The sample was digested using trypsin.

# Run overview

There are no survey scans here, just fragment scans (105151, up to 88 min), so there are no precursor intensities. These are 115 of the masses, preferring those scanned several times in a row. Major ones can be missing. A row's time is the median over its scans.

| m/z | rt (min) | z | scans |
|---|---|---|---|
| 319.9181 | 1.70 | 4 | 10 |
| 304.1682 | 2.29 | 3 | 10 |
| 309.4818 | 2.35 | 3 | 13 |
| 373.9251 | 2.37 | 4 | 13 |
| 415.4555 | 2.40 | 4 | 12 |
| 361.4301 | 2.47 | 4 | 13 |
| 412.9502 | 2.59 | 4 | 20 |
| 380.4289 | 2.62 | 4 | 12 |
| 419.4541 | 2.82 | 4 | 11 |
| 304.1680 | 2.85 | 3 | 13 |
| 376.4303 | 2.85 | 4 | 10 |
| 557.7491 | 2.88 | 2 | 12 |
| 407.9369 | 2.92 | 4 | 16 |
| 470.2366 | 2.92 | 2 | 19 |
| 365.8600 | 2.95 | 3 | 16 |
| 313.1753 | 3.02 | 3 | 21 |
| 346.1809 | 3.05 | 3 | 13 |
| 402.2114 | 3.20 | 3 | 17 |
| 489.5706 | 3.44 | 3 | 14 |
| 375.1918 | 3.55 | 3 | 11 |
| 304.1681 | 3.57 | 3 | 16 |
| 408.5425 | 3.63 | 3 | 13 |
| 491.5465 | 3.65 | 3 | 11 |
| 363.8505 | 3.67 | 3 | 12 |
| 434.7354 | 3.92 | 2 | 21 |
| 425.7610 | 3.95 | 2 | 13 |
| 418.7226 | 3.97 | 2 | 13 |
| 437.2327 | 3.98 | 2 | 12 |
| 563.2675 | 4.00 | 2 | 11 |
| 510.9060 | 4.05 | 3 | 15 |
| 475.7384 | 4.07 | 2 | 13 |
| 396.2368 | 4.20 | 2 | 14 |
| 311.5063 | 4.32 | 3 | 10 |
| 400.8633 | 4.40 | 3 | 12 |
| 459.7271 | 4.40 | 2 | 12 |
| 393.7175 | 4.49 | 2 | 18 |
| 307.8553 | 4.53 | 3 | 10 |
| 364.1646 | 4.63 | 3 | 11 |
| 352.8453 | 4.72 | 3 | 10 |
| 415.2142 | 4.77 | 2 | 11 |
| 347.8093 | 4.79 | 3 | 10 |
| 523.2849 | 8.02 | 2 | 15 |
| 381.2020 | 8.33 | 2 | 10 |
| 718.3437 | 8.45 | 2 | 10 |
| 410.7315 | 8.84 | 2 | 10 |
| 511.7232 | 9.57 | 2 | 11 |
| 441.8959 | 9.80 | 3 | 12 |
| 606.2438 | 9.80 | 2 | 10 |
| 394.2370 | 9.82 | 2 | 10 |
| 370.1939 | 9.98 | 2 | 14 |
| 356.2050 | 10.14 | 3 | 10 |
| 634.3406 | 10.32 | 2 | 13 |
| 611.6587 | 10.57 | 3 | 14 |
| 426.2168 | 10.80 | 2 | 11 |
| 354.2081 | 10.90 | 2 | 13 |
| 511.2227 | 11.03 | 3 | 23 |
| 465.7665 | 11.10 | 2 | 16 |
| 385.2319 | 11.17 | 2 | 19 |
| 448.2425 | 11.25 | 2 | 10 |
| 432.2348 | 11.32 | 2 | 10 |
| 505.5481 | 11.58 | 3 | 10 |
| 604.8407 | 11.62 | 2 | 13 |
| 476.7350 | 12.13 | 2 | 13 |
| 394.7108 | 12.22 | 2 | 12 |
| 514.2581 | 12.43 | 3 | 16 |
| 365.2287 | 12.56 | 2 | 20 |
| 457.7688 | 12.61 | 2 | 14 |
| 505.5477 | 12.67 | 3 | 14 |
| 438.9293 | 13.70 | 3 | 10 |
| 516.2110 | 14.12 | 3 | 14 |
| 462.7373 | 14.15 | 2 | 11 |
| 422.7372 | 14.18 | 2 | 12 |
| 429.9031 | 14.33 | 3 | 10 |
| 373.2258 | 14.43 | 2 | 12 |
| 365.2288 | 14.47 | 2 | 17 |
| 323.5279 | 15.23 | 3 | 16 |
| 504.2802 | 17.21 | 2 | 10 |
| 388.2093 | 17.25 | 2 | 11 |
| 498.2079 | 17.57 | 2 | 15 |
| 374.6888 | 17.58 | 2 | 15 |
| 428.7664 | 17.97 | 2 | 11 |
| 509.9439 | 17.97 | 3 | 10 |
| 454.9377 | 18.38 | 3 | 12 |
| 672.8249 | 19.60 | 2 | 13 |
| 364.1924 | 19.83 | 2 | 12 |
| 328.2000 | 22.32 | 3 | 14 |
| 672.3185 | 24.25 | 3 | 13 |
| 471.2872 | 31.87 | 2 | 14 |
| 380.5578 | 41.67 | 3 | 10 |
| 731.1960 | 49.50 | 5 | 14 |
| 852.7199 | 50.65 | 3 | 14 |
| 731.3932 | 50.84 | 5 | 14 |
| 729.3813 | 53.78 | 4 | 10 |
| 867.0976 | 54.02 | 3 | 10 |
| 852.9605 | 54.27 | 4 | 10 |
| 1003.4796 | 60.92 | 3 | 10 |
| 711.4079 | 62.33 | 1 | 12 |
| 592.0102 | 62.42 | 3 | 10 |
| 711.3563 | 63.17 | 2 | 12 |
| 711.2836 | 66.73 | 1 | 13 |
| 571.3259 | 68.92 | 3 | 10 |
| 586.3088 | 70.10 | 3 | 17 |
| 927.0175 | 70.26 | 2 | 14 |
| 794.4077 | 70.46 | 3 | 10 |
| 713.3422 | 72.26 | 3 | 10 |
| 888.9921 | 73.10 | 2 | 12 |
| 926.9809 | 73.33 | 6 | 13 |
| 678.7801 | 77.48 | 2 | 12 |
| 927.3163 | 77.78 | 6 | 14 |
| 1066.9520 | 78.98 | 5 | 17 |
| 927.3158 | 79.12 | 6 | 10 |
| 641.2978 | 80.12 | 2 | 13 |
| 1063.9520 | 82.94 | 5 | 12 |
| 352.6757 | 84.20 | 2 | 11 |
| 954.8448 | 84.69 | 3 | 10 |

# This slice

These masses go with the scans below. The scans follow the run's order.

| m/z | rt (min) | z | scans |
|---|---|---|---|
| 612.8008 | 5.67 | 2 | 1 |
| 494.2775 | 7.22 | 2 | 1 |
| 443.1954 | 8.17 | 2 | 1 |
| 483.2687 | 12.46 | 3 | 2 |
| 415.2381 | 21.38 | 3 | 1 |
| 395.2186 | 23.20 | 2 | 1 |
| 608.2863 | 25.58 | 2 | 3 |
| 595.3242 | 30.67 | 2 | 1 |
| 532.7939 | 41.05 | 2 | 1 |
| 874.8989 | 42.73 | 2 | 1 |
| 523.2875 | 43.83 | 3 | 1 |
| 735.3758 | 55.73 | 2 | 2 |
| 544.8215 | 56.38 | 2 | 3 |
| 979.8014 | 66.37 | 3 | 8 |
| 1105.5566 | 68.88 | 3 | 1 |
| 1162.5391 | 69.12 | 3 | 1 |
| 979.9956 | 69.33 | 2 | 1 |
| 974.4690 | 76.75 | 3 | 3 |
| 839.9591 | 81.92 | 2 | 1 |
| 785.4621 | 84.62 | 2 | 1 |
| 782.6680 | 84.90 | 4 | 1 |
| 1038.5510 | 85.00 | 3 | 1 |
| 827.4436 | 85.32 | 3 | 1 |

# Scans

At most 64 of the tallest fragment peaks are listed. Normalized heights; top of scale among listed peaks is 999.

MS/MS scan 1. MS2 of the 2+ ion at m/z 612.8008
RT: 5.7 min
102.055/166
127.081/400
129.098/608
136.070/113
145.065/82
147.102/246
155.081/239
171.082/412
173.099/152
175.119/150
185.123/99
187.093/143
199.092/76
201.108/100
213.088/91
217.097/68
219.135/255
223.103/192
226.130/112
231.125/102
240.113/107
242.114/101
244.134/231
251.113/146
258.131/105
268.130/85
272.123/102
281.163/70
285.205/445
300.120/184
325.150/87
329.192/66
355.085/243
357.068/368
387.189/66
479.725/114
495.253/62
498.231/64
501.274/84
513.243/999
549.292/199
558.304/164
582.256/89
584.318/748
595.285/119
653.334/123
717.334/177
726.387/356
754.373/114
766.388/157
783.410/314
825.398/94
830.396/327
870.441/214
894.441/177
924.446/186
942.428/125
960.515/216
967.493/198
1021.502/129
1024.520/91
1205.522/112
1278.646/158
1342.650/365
Fragment matches:
mz,ion
175.12,y1 +R
501.27,y5
558.30,y6 +G
726.39,y8 +PA
783.41,y9 +G
870.44,y10 +S
967.49,y11 +P
1024.52,y12 +G
766.39,y9-NH3
102.06,a1
First choice: EAGPSGPAGPTGAR - near certain, 99%

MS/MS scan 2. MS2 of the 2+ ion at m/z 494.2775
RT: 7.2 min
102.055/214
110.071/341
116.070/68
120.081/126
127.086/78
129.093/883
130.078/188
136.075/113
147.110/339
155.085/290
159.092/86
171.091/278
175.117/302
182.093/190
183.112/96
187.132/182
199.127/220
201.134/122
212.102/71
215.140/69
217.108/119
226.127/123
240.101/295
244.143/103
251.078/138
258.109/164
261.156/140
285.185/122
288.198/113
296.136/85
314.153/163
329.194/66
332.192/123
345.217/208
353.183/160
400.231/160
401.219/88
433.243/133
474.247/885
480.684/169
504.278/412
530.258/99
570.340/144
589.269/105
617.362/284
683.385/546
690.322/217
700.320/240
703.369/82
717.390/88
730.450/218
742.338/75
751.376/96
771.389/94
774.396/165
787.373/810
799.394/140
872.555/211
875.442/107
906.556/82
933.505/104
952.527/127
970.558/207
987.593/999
Fragment matches:
mz,ion
147.11,y1 +K
261.16,y2 +N
332.19,y3 +A
433.24,y4 +T
504.28,y5 +A
617.36,y6 +I
730.45,y7 +L
258.11,b2 +EQ
240.10,b2-H2O
353.18,b3-H2O
102.06,a1
First choice: EQLIATANK - near certain, 99%

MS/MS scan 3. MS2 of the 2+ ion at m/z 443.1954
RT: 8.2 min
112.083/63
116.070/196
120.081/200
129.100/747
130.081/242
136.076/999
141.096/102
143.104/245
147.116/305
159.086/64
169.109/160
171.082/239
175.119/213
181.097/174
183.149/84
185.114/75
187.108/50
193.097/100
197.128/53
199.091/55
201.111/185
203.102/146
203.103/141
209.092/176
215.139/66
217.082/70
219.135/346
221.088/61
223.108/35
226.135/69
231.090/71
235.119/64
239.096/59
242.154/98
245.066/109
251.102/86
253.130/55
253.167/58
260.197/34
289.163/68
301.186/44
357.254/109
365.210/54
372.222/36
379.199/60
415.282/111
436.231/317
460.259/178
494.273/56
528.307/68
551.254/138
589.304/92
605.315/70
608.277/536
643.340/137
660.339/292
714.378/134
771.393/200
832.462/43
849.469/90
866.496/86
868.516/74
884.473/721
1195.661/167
Fragment matches:
mz,ion
175.12,y1 +R
289.16,y3 +GG
436.23,y4 +F
551.25,y5 +D
608.28,y6 +G
120.08,imm(F)
136.08,imm(Y)
First choice: GGYGDFGGR - near certain, 99%

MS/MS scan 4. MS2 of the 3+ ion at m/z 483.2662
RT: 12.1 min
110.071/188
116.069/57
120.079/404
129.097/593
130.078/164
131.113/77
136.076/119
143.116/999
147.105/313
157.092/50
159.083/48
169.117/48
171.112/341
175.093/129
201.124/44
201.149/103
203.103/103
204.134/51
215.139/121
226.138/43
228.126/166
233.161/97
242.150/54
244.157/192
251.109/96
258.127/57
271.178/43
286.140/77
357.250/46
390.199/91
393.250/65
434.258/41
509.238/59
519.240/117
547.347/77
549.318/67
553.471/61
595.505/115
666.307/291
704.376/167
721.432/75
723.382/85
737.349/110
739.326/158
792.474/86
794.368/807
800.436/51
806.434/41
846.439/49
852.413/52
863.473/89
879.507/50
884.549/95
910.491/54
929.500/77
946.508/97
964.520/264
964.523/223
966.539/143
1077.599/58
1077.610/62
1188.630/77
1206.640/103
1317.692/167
Fragment matches:
mz,ion
204.13,y2 +GK
863.47,y8
964.52,y9 +T
1077.61,y10 +I
1206.64,y11 +E
242.15,b2 +IQ
846.44,y8-NH3
946.51,y9-H2O
1188.63,y11-H2O
879.51,b8-H2O
136.08,imm(Y)
First choice: IQEITGVRPYSGK - very likely, 90%

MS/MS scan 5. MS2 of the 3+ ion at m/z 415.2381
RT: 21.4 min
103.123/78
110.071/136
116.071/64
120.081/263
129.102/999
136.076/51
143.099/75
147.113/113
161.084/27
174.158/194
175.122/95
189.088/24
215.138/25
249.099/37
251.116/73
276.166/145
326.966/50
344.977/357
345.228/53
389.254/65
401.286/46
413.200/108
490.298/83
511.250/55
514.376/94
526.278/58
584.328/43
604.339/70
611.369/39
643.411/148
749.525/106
Fragment matches:
mz,ion
175.12,y1 +R
276.17,y2 +T
389.25,y3 +I
490.30,y4 +T
604.34,y5 +N
413.20,b3 +FQH
526.28,b4 +L
110.07,imm(H)
120.08,imm(F)
First choice: FQHLLNTITR picked at isotope +1 - near certain, 99%

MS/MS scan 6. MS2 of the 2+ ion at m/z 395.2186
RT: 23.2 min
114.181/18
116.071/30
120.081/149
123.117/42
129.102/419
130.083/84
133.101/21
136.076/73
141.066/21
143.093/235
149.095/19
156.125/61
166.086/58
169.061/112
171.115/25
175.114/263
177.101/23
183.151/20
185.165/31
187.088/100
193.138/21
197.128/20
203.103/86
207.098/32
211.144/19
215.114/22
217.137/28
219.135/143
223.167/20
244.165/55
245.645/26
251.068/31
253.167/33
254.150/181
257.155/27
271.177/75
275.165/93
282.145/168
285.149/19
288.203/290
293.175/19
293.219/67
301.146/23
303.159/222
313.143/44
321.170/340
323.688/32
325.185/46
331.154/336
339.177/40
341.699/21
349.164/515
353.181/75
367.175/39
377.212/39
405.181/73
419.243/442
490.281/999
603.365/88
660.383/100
Fragment matches:
mz,ion
288.20,y2 +LR
419.24,y3 +M
490.28,y4 +A
245.65,y4++
603.37,y5 +I
660.38,y6 +G
271.18,y2-NH3
169.06,b2-H2O
282.15,b3-H2O
353.18,b4-H2O
First choice: EGIAMLR - near certain, 98%

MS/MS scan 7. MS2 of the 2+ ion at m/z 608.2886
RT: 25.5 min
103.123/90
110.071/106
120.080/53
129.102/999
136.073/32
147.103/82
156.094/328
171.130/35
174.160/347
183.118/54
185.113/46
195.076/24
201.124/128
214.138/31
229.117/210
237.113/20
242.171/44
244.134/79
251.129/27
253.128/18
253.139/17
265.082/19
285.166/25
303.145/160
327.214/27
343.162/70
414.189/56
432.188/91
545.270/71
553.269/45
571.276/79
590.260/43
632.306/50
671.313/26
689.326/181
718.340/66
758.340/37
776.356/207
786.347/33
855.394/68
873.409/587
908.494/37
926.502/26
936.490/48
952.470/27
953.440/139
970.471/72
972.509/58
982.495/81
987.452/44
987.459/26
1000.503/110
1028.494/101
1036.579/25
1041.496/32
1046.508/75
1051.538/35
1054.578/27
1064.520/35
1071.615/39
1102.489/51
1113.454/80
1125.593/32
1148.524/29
Fragment matches:
mz,ion
303.15,y2 +FH
432.19,y3 +E
545.27,y4 +L
632.31,y5 +S
689.33,y6 +G
776.36,y7 +S
873.41,y8 +P
987.45,y9 +N
1102.49,y10 +D
229.12,b2 +LD
343.16,b3 +N
671.31,y6-H2O
758.34,y7-H2O
855.39,y8-H2O
201.12,a2
571.28,int(PSGSLE)
110.07,imm(H)
120.08,imm(F)
First choice: LDNPSGSLEFH - near certain, 99%

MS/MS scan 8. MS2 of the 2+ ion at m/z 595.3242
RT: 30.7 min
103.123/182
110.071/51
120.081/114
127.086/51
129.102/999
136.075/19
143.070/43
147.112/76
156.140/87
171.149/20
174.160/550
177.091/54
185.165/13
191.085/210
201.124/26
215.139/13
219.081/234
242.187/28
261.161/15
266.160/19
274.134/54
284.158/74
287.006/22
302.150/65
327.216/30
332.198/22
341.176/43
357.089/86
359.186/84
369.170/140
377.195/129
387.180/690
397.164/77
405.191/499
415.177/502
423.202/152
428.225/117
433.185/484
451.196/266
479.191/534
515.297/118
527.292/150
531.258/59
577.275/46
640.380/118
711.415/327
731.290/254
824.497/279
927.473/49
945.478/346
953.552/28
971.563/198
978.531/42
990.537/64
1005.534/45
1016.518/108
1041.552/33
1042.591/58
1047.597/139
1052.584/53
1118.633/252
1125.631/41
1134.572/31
Fragment matches:
mz,ion
147.11,y1 +K
428.23,y4 +GSH
527.29,y5 +V
640.38,y6 +I
711.42,y7 +A
824.50,y8 +L
971.56,y9 +F
1042.59,y10 +A
219.08,b2 +M[Oxidation]A
129.10,y1-H2O
266.16,y2-H2O
953.55,y9-H2O
302.15,b3-CH4SO
191.09,a2
332.20,int(AFL)
110.07,imm(H)
120.08,imm(F)
First choice: M[Oxidation]AFLAIVGSHK - near certain, 99%

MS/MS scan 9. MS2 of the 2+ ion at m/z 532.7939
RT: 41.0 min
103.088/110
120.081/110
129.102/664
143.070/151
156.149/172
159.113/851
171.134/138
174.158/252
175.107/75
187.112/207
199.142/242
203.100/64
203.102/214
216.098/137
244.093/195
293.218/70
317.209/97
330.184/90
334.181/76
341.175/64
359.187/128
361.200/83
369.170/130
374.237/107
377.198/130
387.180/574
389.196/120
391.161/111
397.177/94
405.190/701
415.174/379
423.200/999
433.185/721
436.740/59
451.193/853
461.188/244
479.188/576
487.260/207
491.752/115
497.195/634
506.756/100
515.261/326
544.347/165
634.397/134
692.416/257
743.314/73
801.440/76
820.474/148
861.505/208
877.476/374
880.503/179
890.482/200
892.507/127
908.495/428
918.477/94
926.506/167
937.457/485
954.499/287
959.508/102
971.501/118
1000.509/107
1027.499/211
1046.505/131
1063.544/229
Fragment matches: none
First choice: none found

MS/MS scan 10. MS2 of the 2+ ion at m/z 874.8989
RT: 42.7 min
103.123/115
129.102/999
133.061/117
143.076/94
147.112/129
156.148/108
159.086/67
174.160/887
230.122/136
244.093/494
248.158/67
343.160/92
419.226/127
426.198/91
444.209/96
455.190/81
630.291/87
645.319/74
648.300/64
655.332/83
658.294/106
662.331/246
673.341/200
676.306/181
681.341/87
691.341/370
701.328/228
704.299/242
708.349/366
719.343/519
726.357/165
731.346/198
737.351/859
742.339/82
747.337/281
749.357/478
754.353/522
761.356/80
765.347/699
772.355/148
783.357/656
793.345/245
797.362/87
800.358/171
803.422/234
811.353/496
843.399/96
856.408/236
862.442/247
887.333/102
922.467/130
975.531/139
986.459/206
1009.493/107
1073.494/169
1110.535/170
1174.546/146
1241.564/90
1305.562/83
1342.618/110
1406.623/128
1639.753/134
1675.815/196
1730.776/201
Fragment matches:
mz,ion
147.11,y1 +K
742.34,y6
986.46,y8 +PF
1073.49,y9 +S
1174.55,y10 +T
1305.56,y11 +M
1406.62,y12 +T
244.09,b2 +DQ
343.16,b3 +V
444.21,b4 +T
676.31,b6 +MT
129.10,y1-H2O
922.47,y8-CH4SO
1009.49,y9-CH4SO
1110.54,y10-CH4SO
426.20,b4-H2O
658.29,b6-H2O
648.30,a6
First choice: DQVTMTSPFM[Oxidation]DAYVK - very likely, 90%

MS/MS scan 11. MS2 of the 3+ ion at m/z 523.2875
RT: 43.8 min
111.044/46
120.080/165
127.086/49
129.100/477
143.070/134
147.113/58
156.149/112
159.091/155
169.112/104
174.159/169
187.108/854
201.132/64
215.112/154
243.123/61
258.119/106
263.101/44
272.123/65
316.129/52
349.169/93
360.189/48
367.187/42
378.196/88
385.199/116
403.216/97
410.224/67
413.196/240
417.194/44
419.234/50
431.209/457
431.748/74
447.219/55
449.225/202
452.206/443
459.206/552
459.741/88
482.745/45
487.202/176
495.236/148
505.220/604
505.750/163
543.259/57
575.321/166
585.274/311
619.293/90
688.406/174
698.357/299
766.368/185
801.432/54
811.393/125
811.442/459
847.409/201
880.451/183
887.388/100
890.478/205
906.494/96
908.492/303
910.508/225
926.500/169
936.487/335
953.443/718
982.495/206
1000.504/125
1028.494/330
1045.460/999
Fragment matches:
mz,ion
147.11,y1 +K
619.29,y5
766.37,y6 +F
575.32,b5
688.41,b6 +L
120.08,imm(F)
First choice: KPYSVLLFDEVEK picked at isotope +1 - likely, 70%

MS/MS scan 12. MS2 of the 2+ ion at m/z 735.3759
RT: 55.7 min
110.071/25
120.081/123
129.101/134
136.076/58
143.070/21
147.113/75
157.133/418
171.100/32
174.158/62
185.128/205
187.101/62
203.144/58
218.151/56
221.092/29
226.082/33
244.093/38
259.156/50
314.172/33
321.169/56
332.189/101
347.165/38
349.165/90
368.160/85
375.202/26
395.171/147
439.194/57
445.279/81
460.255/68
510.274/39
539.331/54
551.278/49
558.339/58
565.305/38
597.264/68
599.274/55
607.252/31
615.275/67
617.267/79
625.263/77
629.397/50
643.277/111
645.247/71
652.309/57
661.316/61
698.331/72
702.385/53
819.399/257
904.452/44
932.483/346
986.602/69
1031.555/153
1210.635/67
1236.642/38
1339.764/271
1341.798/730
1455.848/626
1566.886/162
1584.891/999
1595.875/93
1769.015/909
Fragment matches:
mz,ion
460.26,y4
819.40,y7 +FPD
932.48,y8 +I
1031.56,y9 +V
221.09,b2 +YG
368.16,b3 +F
439.19,b4 +A
120.08,imm(F)
136.08,imm(Y)
First choice: YGFAVIFPDTSPR - very likely, 85%

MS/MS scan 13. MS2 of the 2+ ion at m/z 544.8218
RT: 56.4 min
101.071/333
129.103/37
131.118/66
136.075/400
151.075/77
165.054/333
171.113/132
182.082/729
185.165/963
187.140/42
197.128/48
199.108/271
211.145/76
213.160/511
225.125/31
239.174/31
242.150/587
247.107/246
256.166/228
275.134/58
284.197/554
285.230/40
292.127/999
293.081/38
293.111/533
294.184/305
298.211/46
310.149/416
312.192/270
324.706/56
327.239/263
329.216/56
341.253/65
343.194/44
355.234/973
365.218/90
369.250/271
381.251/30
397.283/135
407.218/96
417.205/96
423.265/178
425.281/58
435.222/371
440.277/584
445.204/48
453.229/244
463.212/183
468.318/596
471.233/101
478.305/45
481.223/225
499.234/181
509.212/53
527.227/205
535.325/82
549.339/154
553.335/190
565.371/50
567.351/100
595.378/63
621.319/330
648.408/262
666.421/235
Fragment matches:
mz,ion
182.08,y1 +Y
621.32,y5
213.16,b2 +IV
284.20,b3 +A
355.23,b4 +A
468.32,b5 +L
565.37,b6 +P
666.42,b7 +T
292.13,y2-H2O
293.11,y2-NH3
648.41,b7-H2O
185.17,a2
327.24,a4
171.11,int(VA)
199.11,int(PT)
211.15,int(LP)
242.15,int(IQ)
256.17,int(AAL)
312.19,int(LPT)
101.07,imm(Q)
136.08,imm(Y)
First choice: IVAALPTIQY - near certain, 99%

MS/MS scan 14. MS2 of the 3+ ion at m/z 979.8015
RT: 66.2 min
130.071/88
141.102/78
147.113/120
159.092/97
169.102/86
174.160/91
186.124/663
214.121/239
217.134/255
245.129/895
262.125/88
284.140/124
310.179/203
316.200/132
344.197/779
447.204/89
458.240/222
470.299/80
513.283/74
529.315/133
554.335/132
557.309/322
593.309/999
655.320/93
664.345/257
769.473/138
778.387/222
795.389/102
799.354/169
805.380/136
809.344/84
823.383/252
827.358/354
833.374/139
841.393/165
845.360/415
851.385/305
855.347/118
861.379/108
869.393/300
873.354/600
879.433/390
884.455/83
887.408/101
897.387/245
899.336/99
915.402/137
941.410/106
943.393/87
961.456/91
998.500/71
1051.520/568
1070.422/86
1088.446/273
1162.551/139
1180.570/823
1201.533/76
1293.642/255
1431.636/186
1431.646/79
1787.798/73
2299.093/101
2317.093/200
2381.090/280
Fragment matches:
mz,ion
147.11,y1 +K
310.18,y2 +Y
593.31,y4 +PW
664.35,y5 +A
778.39,y6 +N
879.43,y7 +T
1051.52,y9 +AT
1180.57,y10 +E
1293.64,y11 +I
2381.09,y21
214.12,b2 +NV
458.24,b4 +PF
557.31,b5 +V
1162.55,y10-H2O
2317.09,y21-CH4SO
186.12,a2
529.32,a5
217.13,int(PF-CO)
245.13,int(PF)
284.14,int(PW)
344.20,int(VPF)
447.20,int(PWY)
554.34,int(PFVPI)
655.32,int(PISGWN)
159.09,imm(W)
First choice: NVPFVPISGWNGDNM[Oxidation]IEATTNAPWYK - very likely, 90%

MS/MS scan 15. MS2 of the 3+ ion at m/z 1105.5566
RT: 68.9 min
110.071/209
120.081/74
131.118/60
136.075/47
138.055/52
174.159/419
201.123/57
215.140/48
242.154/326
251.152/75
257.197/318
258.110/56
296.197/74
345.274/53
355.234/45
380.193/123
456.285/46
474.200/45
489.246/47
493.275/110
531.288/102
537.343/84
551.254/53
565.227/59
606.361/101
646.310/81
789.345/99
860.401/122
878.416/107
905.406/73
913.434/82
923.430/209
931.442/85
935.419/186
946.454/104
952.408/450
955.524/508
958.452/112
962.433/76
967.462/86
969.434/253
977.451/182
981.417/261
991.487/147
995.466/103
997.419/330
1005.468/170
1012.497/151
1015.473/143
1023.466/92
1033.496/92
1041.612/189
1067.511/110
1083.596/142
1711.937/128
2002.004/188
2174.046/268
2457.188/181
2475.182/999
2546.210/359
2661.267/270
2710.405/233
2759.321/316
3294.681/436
Fragment matches:
mz,ion
531.29,y4
646.31,y5 +D
955.52,y8 +PIV
1083.60,y9 +K
2002.00,y17
2174.05,y19 +GD
2475.18,y22 +PGF
2546.21,y23 +A
2661.27,y24 +D
242.15,b2 +LQ
355.23,b3 +L
456.29,b4 +T
2457.19,b23
537.34,b5-H2O
474.20,int(PGFGD)
120.08,imm(F)
First choice: LQLTVVDAPGFGDSIDNTDSWKPIVDEINR - very likely, 90%

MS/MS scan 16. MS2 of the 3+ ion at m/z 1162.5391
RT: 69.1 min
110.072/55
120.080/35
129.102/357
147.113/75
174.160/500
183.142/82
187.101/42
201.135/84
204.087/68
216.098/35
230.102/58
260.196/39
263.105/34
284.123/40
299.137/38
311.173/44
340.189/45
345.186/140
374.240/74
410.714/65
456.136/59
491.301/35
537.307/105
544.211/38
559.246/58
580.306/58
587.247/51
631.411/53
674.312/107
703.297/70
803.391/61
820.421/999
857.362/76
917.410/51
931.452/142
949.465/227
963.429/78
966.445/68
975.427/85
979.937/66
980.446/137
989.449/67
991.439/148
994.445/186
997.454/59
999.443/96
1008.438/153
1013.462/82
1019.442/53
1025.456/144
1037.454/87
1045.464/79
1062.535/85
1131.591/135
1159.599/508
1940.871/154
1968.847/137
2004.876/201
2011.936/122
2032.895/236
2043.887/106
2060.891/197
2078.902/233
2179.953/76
Fragment matches:
mz,ion
147.11,y1 +K
260.20,y2 +I
374.24,y3 +N
537.31,y4 +Y
820.42,y7 +PGE
410.71,y7++
949.47,y8 +E
1159.60,y10 +PI
580.31,y10++
1037.45,b9
129.10,y1-H2O
803.39,y7-NH3
931.45,y8-H2O
311.17,b3-H2O
674.31,b6-H2O
1019.44,b9-H2O
284.12,int(EPG)
340.19,int(PIE)
120.08,imm(F)
First choice: LSQTFDLCETLEDNDIEGLSCPIEPGEYNIK - very likely, 90%

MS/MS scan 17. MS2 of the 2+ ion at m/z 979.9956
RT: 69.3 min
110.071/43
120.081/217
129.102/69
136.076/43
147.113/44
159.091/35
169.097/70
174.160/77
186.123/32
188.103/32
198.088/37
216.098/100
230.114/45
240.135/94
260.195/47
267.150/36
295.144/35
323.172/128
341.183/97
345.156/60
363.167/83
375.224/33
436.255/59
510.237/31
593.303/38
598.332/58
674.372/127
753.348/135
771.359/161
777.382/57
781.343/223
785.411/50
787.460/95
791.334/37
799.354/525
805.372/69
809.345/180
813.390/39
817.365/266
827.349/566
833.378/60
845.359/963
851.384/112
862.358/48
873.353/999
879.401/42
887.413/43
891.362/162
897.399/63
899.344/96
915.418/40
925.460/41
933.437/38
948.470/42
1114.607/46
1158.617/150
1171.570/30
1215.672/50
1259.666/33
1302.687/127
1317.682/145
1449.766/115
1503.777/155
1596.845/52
Fragment matches:
mz,ion
147.11,y1 +K
260.20,y2 +I
375.22,y3 +D
674.37,y6 +GEI
787.46,y7 +I
1114.61,y10 +NNV
1215.67,y11 +T
1302.69,y12 +S
1449.77,y13 +F
1596.85,y14 +F
216.10,b2 +NT
363.17,b3 +F
510.24,b4 +F
129.10,y1-H2O
198.09,b2-H2O
345.16,b3-H2O
188.10,a2
120.08,imm(F)
First choice: NTFFFSTNNVIGEIDIK - near certain, 99%

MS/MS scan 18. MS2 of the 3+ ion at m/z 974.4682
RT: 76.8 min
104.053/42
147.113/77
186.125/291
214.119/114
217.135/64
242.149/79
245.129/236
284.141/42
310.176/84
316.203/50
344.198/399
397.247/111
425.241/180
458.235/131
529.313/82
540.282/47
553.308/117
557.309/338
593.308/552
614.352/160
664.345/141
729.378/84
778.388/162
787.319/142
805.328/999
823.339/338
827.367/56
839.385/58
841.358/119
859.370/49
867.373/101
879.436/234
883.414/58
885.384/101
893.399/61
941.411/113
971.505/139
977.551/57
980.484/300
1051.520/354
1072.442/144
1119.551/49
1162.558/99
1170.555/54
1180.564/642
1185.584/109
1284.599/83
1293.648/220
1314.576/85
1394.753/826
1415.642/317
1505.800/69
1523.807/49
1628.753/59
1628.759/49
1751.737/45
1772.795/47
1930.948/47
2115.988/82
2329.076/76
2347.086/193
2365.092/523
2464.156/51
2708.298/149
Compared with scan 14, the neutral mass is about 16.00 Da lighter. The peaks in common include that scan's y2, y4, y5, y6, y7, y9, y10 and y11. Shifted by that mass: that scan's y21 to 2365.09.
Fragment matches:
mz,ion
147.11,y1 +K
310.18,y2 +Y
593.31,y4 +PW
664.35,y5 +A
778.39,y6 +N
879.44,y7 +T
980.48,y8 +T
1051.52,y9 +A
1180.56,y10 +E
1293.65,y11 +I
2365.09,y21
2464.16,y22 +V
2708.30,y24 +PF
214.12,b2 +NV
458.24,b4 +PF
557.31,b5 +V
1628.75,b15
2329.08,b22
1162.56,y10-H2O
2347.09,y21-H2O
540.28,b5-NH3
186.13,a2
529.31,a5
217.14,int(PF-CO)
245.13,int(PF)
284.14,int(PW)
344.20,int(VPF)
397.25,int(VPIS)
104.05,imm(M)
First choice: NVPFVPISGWNGDNMIEATTNAPWYK - near certain, 99%

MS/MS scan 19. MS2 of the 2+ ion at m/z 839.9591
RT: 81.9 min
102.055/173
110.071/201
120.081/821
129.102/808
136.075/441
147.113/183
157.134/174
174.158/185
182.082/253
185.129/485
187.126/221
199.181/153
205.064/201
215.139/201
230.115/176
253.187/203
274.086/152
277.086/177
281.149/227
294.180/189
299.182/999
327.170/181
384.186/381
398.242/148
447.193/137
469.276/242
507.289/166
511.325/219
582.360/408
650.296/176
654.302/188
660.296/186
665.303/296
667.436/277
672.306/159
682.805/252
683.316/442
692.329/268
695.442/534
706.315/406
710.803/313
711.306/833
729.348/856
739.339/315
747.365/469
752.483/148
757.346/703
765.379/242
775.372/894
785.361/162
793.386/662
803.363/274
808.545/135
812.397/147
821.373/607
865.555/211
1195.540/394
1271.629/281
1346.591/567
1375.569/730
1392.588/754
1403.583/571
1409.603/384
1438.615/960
Fragment matches:
mz,ion
182.08,y1 +Y
281.15,y2 +V
185.13,b2 +LA
582.36,b7
695.44,b8 +I
808.55,b9 +I
865.56,b10 +G
157.13,a2
102.06,imm(E)
136.08,imm(Y)
First choice: LAIIGGGIIGLEM[Oxidation]GSVY - very likely, 85%

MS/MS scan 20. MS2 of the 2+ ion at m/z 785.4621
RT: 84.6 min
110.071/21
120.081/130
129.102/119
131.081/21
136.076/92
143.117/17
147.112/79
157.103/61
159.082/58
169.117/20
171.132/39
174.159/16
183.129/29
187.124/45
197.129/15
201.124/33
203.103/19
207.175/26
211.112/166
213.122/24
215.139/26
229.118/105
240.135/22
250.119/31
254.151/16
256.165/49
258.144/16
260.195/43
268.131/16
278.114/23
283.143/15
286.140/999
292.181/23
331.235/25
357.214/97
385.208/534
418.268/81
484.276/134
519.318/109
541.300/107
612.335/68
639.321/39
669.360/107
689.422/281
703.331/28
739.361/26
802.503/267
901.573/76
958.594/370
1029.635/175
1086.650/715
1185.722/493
Fragment matches:
mz,ion
147.11,y1 +K
260.20,y2 +L
331.24,y3 +A
418.27,y4 +S
519.32,y5 +T
689.42,y7 +GL
802.50,y8 +I
901.57,y9 +V
958.59,y10 +G
1029.64,y11 +A
1086.65,y12 +G
1185.72,y13 +V
229.12,b2 +[Acetyl]-SV
286.14,b3 +G
385.21,b4 +V
484.28,b5 +V
541.30,b6 +G
612.34,b7 +A
669.36,b8 +G
129.10,y1-H2O
211.11,b2-H2O
268.13,b3-H2O
201.12,a2
258.14,a3
357.21,a4
197.13,int(LT-H2O)
215.14,int(LT)
256.17,int(VGV)
First choice: [Acetyl]-SVGVVGAGVIGLTSALK - near certain, 99%

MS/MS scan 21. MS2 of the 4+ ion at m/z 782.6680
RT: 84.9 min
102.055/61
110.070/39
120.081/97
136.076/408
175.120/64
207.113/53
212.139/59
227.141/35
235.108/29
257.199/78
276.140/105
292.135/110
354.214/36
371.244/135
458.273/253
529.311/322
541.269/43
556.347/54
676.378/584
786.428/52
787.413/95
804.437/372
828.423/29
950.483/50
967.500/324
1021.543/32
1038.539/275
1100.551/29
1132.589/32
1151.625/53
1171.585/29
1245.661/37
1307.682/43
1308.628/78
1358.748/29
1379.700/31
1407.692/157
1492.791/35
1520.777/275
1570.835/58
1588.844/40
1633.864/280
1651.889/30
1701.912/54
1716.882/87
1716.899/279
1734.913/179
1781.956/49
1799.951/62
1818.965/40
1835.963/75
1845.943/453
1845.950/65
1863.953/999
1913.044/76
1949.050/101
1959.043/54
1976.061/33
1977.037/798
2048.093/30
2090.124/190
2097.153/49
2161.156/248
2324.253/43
Fragment matches:
mz,ion
175.12,y1 +R
371.24,y3 +PV
458.27,y4 +S
529.31,y5 +A
676.38,y6 +F
804.44,y7 +Q
967.50,y8 +Y
1038.54,y9 +A
1151.63,y10 +L
276.14,b2 +M[Oxidation]K
1308.63,b11
1407.69,b12 +V
1520.78,b13 +L
1633.86,b14 +L
1734.91,b15 +T
1863.95,b16 +E
1977.04,b17 +L
2090.12,b18 +L
2161.16,b19 +A
354.21,y3-NH3
786.43,y7-H2O
787.41,y7-NH3
950.48,y8-NH3
212.14,b2-CH4SO
1716.90,b15-H2O
1799.95,b16-CH4SO
1845.94,b16-H2O
1913.04,b17-CH4SO
1959.04,b17-H2O
2097.15,b19-CH4SO
1379.70,a12
1492.79,a13
1835.96,a16
1949.05,a17
207.11,int(AY-CO)
235.11,int(AY)
102.06,imm(E)
110.07,imm(H)
120.08,imm(F)
136.08,imm(Y)
First choice: M[Oxidation]KPEVEQELAHVLLTELLAYQFASPVR - near certain, 98%

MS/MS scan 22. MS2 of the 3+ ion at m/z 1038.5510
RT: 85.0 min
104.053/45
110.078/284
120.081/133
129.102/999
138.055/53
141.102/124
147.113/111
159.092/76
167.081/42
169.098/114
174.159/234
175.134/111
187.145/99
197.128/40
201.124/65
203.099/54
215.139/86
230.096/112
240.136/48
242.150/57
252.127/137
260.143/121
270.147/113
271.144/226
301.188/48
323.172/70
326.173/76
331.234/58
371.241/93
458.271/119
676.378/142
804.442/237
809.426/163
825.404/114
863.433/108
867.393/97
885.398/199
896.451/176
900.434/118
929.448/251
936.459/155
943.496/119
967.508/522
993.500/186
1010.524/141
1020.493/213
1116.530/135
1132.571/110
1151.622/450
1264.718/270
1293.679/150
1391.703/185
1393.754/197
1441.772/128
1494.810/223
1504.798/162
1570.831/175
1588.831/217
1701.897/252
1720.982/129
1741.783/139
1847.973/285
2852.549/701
Fragment matches:
mz,ion
371.24,y3 +PVR
458.27,y4 +S
676.38,y6 +FA
804.44,y7 +Q
967.51,y8 +Y
1151.62,y10 +LA
1264.72,y11 +L
1393.75,y12 +E
1494.81,y13 +T
1720.98,y15 +LL
2852.55,y25
260.14,b2 +MK
1391.70,b12
1504.80,b13 +L
809.43,b14++ +L
1847.97,b16 +TE
1701.90,b15-NH3
187.15,int(LT-CO)
197.13,int(PV)
215.14,int(LT)
326.17,int(PEV)
104.05,imm(M)
120.08,imm(F)
First choice: MKPEVEQELAHVLLTELLAYQFASPVR picked at isotope +2 - very likely, 90%

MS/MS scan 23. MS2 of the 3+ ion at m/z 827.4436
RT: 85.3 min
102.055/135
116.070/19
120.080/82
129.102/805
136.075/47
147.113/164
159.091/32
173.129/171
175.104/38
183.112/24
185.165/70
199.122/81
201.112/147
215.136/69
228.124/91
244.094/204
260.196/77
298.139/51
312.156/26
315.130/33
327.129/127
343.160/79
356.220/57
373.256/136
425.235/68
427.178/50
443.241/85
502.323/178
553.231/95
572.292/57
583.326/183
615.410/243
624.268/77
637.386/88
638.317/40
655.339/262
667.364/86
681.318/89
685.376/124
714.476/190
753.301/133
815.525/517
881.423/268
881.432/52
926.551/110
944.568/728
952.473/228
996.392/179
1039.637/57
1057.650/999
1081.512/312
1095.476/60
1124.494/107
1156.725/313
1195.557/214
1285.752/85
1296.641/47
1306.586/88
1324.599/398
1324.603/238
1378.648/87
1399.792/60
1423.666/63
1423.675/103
Fragment matches:
mz,ion
147.11,y1 +K
260.20,y2 +I
502.32,y4 +EL
615.41,y5 +L
714.48,y6 +V
815.53,y7 +T
944.57,y8 +E
1057.65,y9 +L
1156.73,y10 +V
1285.75,y11 +E
1399.79,y12 +N
655.34,b6
881.43,b8 +PE
952.47,b9 +A
1081.51,b10 +E
1195.56,b11 +N
1324.60,b12 +E
1423.67,b13 +V
129.10,y1-H2O
926.55,y8-H2O
1039.64,y9-H2O
183.11,b2-H2O
638.32,b6-NH3
1306.59,b12-H2O
173.13,a2
244.09,int(EN)
298.14,int(PEA)
315.13,int(AEN)
327.13,int(PND)
343.16,int(NEV)
356.22,int(LEL)
427.18,int(PEAE)
102.06,imm(E)
First choice: SLKPNDPEAENEVLETVLELIK - near certain, 99%

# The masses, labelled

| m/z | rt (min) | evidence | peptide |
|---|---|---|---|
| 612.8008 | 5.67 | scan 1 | EAGPSGPAGPTGAR |
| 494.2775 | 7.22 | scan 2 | EQLIATANK |
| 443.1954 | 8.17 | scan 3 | GGYGDFGGR |
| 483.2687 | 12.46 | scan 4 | IQEITGVRPYSGK |
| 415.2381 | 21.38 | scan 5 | FQHLLNTITR picked at isotope +1 |
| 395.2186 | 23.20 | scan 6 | EGIAMLR |
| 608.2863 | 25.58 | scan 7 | LDNPSGSLEFH |
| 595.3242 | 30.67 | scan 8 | M[Oxidation]AFLAIVGSHK |
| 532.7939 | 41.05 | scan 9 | unknown |
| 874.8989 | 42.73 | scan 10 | DQVTMTSPFM[Oxidation]DAYVK |
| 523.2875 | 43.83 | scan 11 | KPYSVLLFDEVEK picked at isotope +1 (uncertain) |
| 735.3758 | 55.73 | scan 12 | YGFAVIFPDTSPR |
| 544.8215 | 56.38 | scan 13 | IVAALPTIQY |
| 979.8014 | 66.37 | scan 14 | NVPFVPISGWNGDNM[Oxidation]IEATTNAPWYK |
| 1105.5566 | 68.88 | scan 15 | LQLTVVDAPGFGDSIDNTDSWKPIVDEINR |
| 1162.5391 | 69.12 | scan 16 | LSQTFDLCETLEDNDIEGLSCPIEPGEYNIK |
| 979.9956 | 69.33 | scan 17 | NTFFFSTNNVIGEIDIK |
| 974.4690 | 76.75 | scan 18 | NVPFVPISGWNGDNMIEATTNAPWYK |
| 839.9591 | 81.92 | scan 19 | LAIIGGGIIGLEM[Oxidation]GSVY |
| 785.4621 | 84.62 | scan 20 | [Acetyl]-SVGVVGAGVIGLTSALK |
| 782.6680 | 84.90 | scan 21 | M[Oxidation]KPEVEQELAHVLLTELLAYQFASPVR |
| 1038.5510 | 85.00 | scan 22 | MKPEVEQELAHVLLTELLAYQFASPVR picked at isotope +2 |
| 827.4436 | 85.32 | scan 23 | SLKPNDPEAENEVLETVLELIK |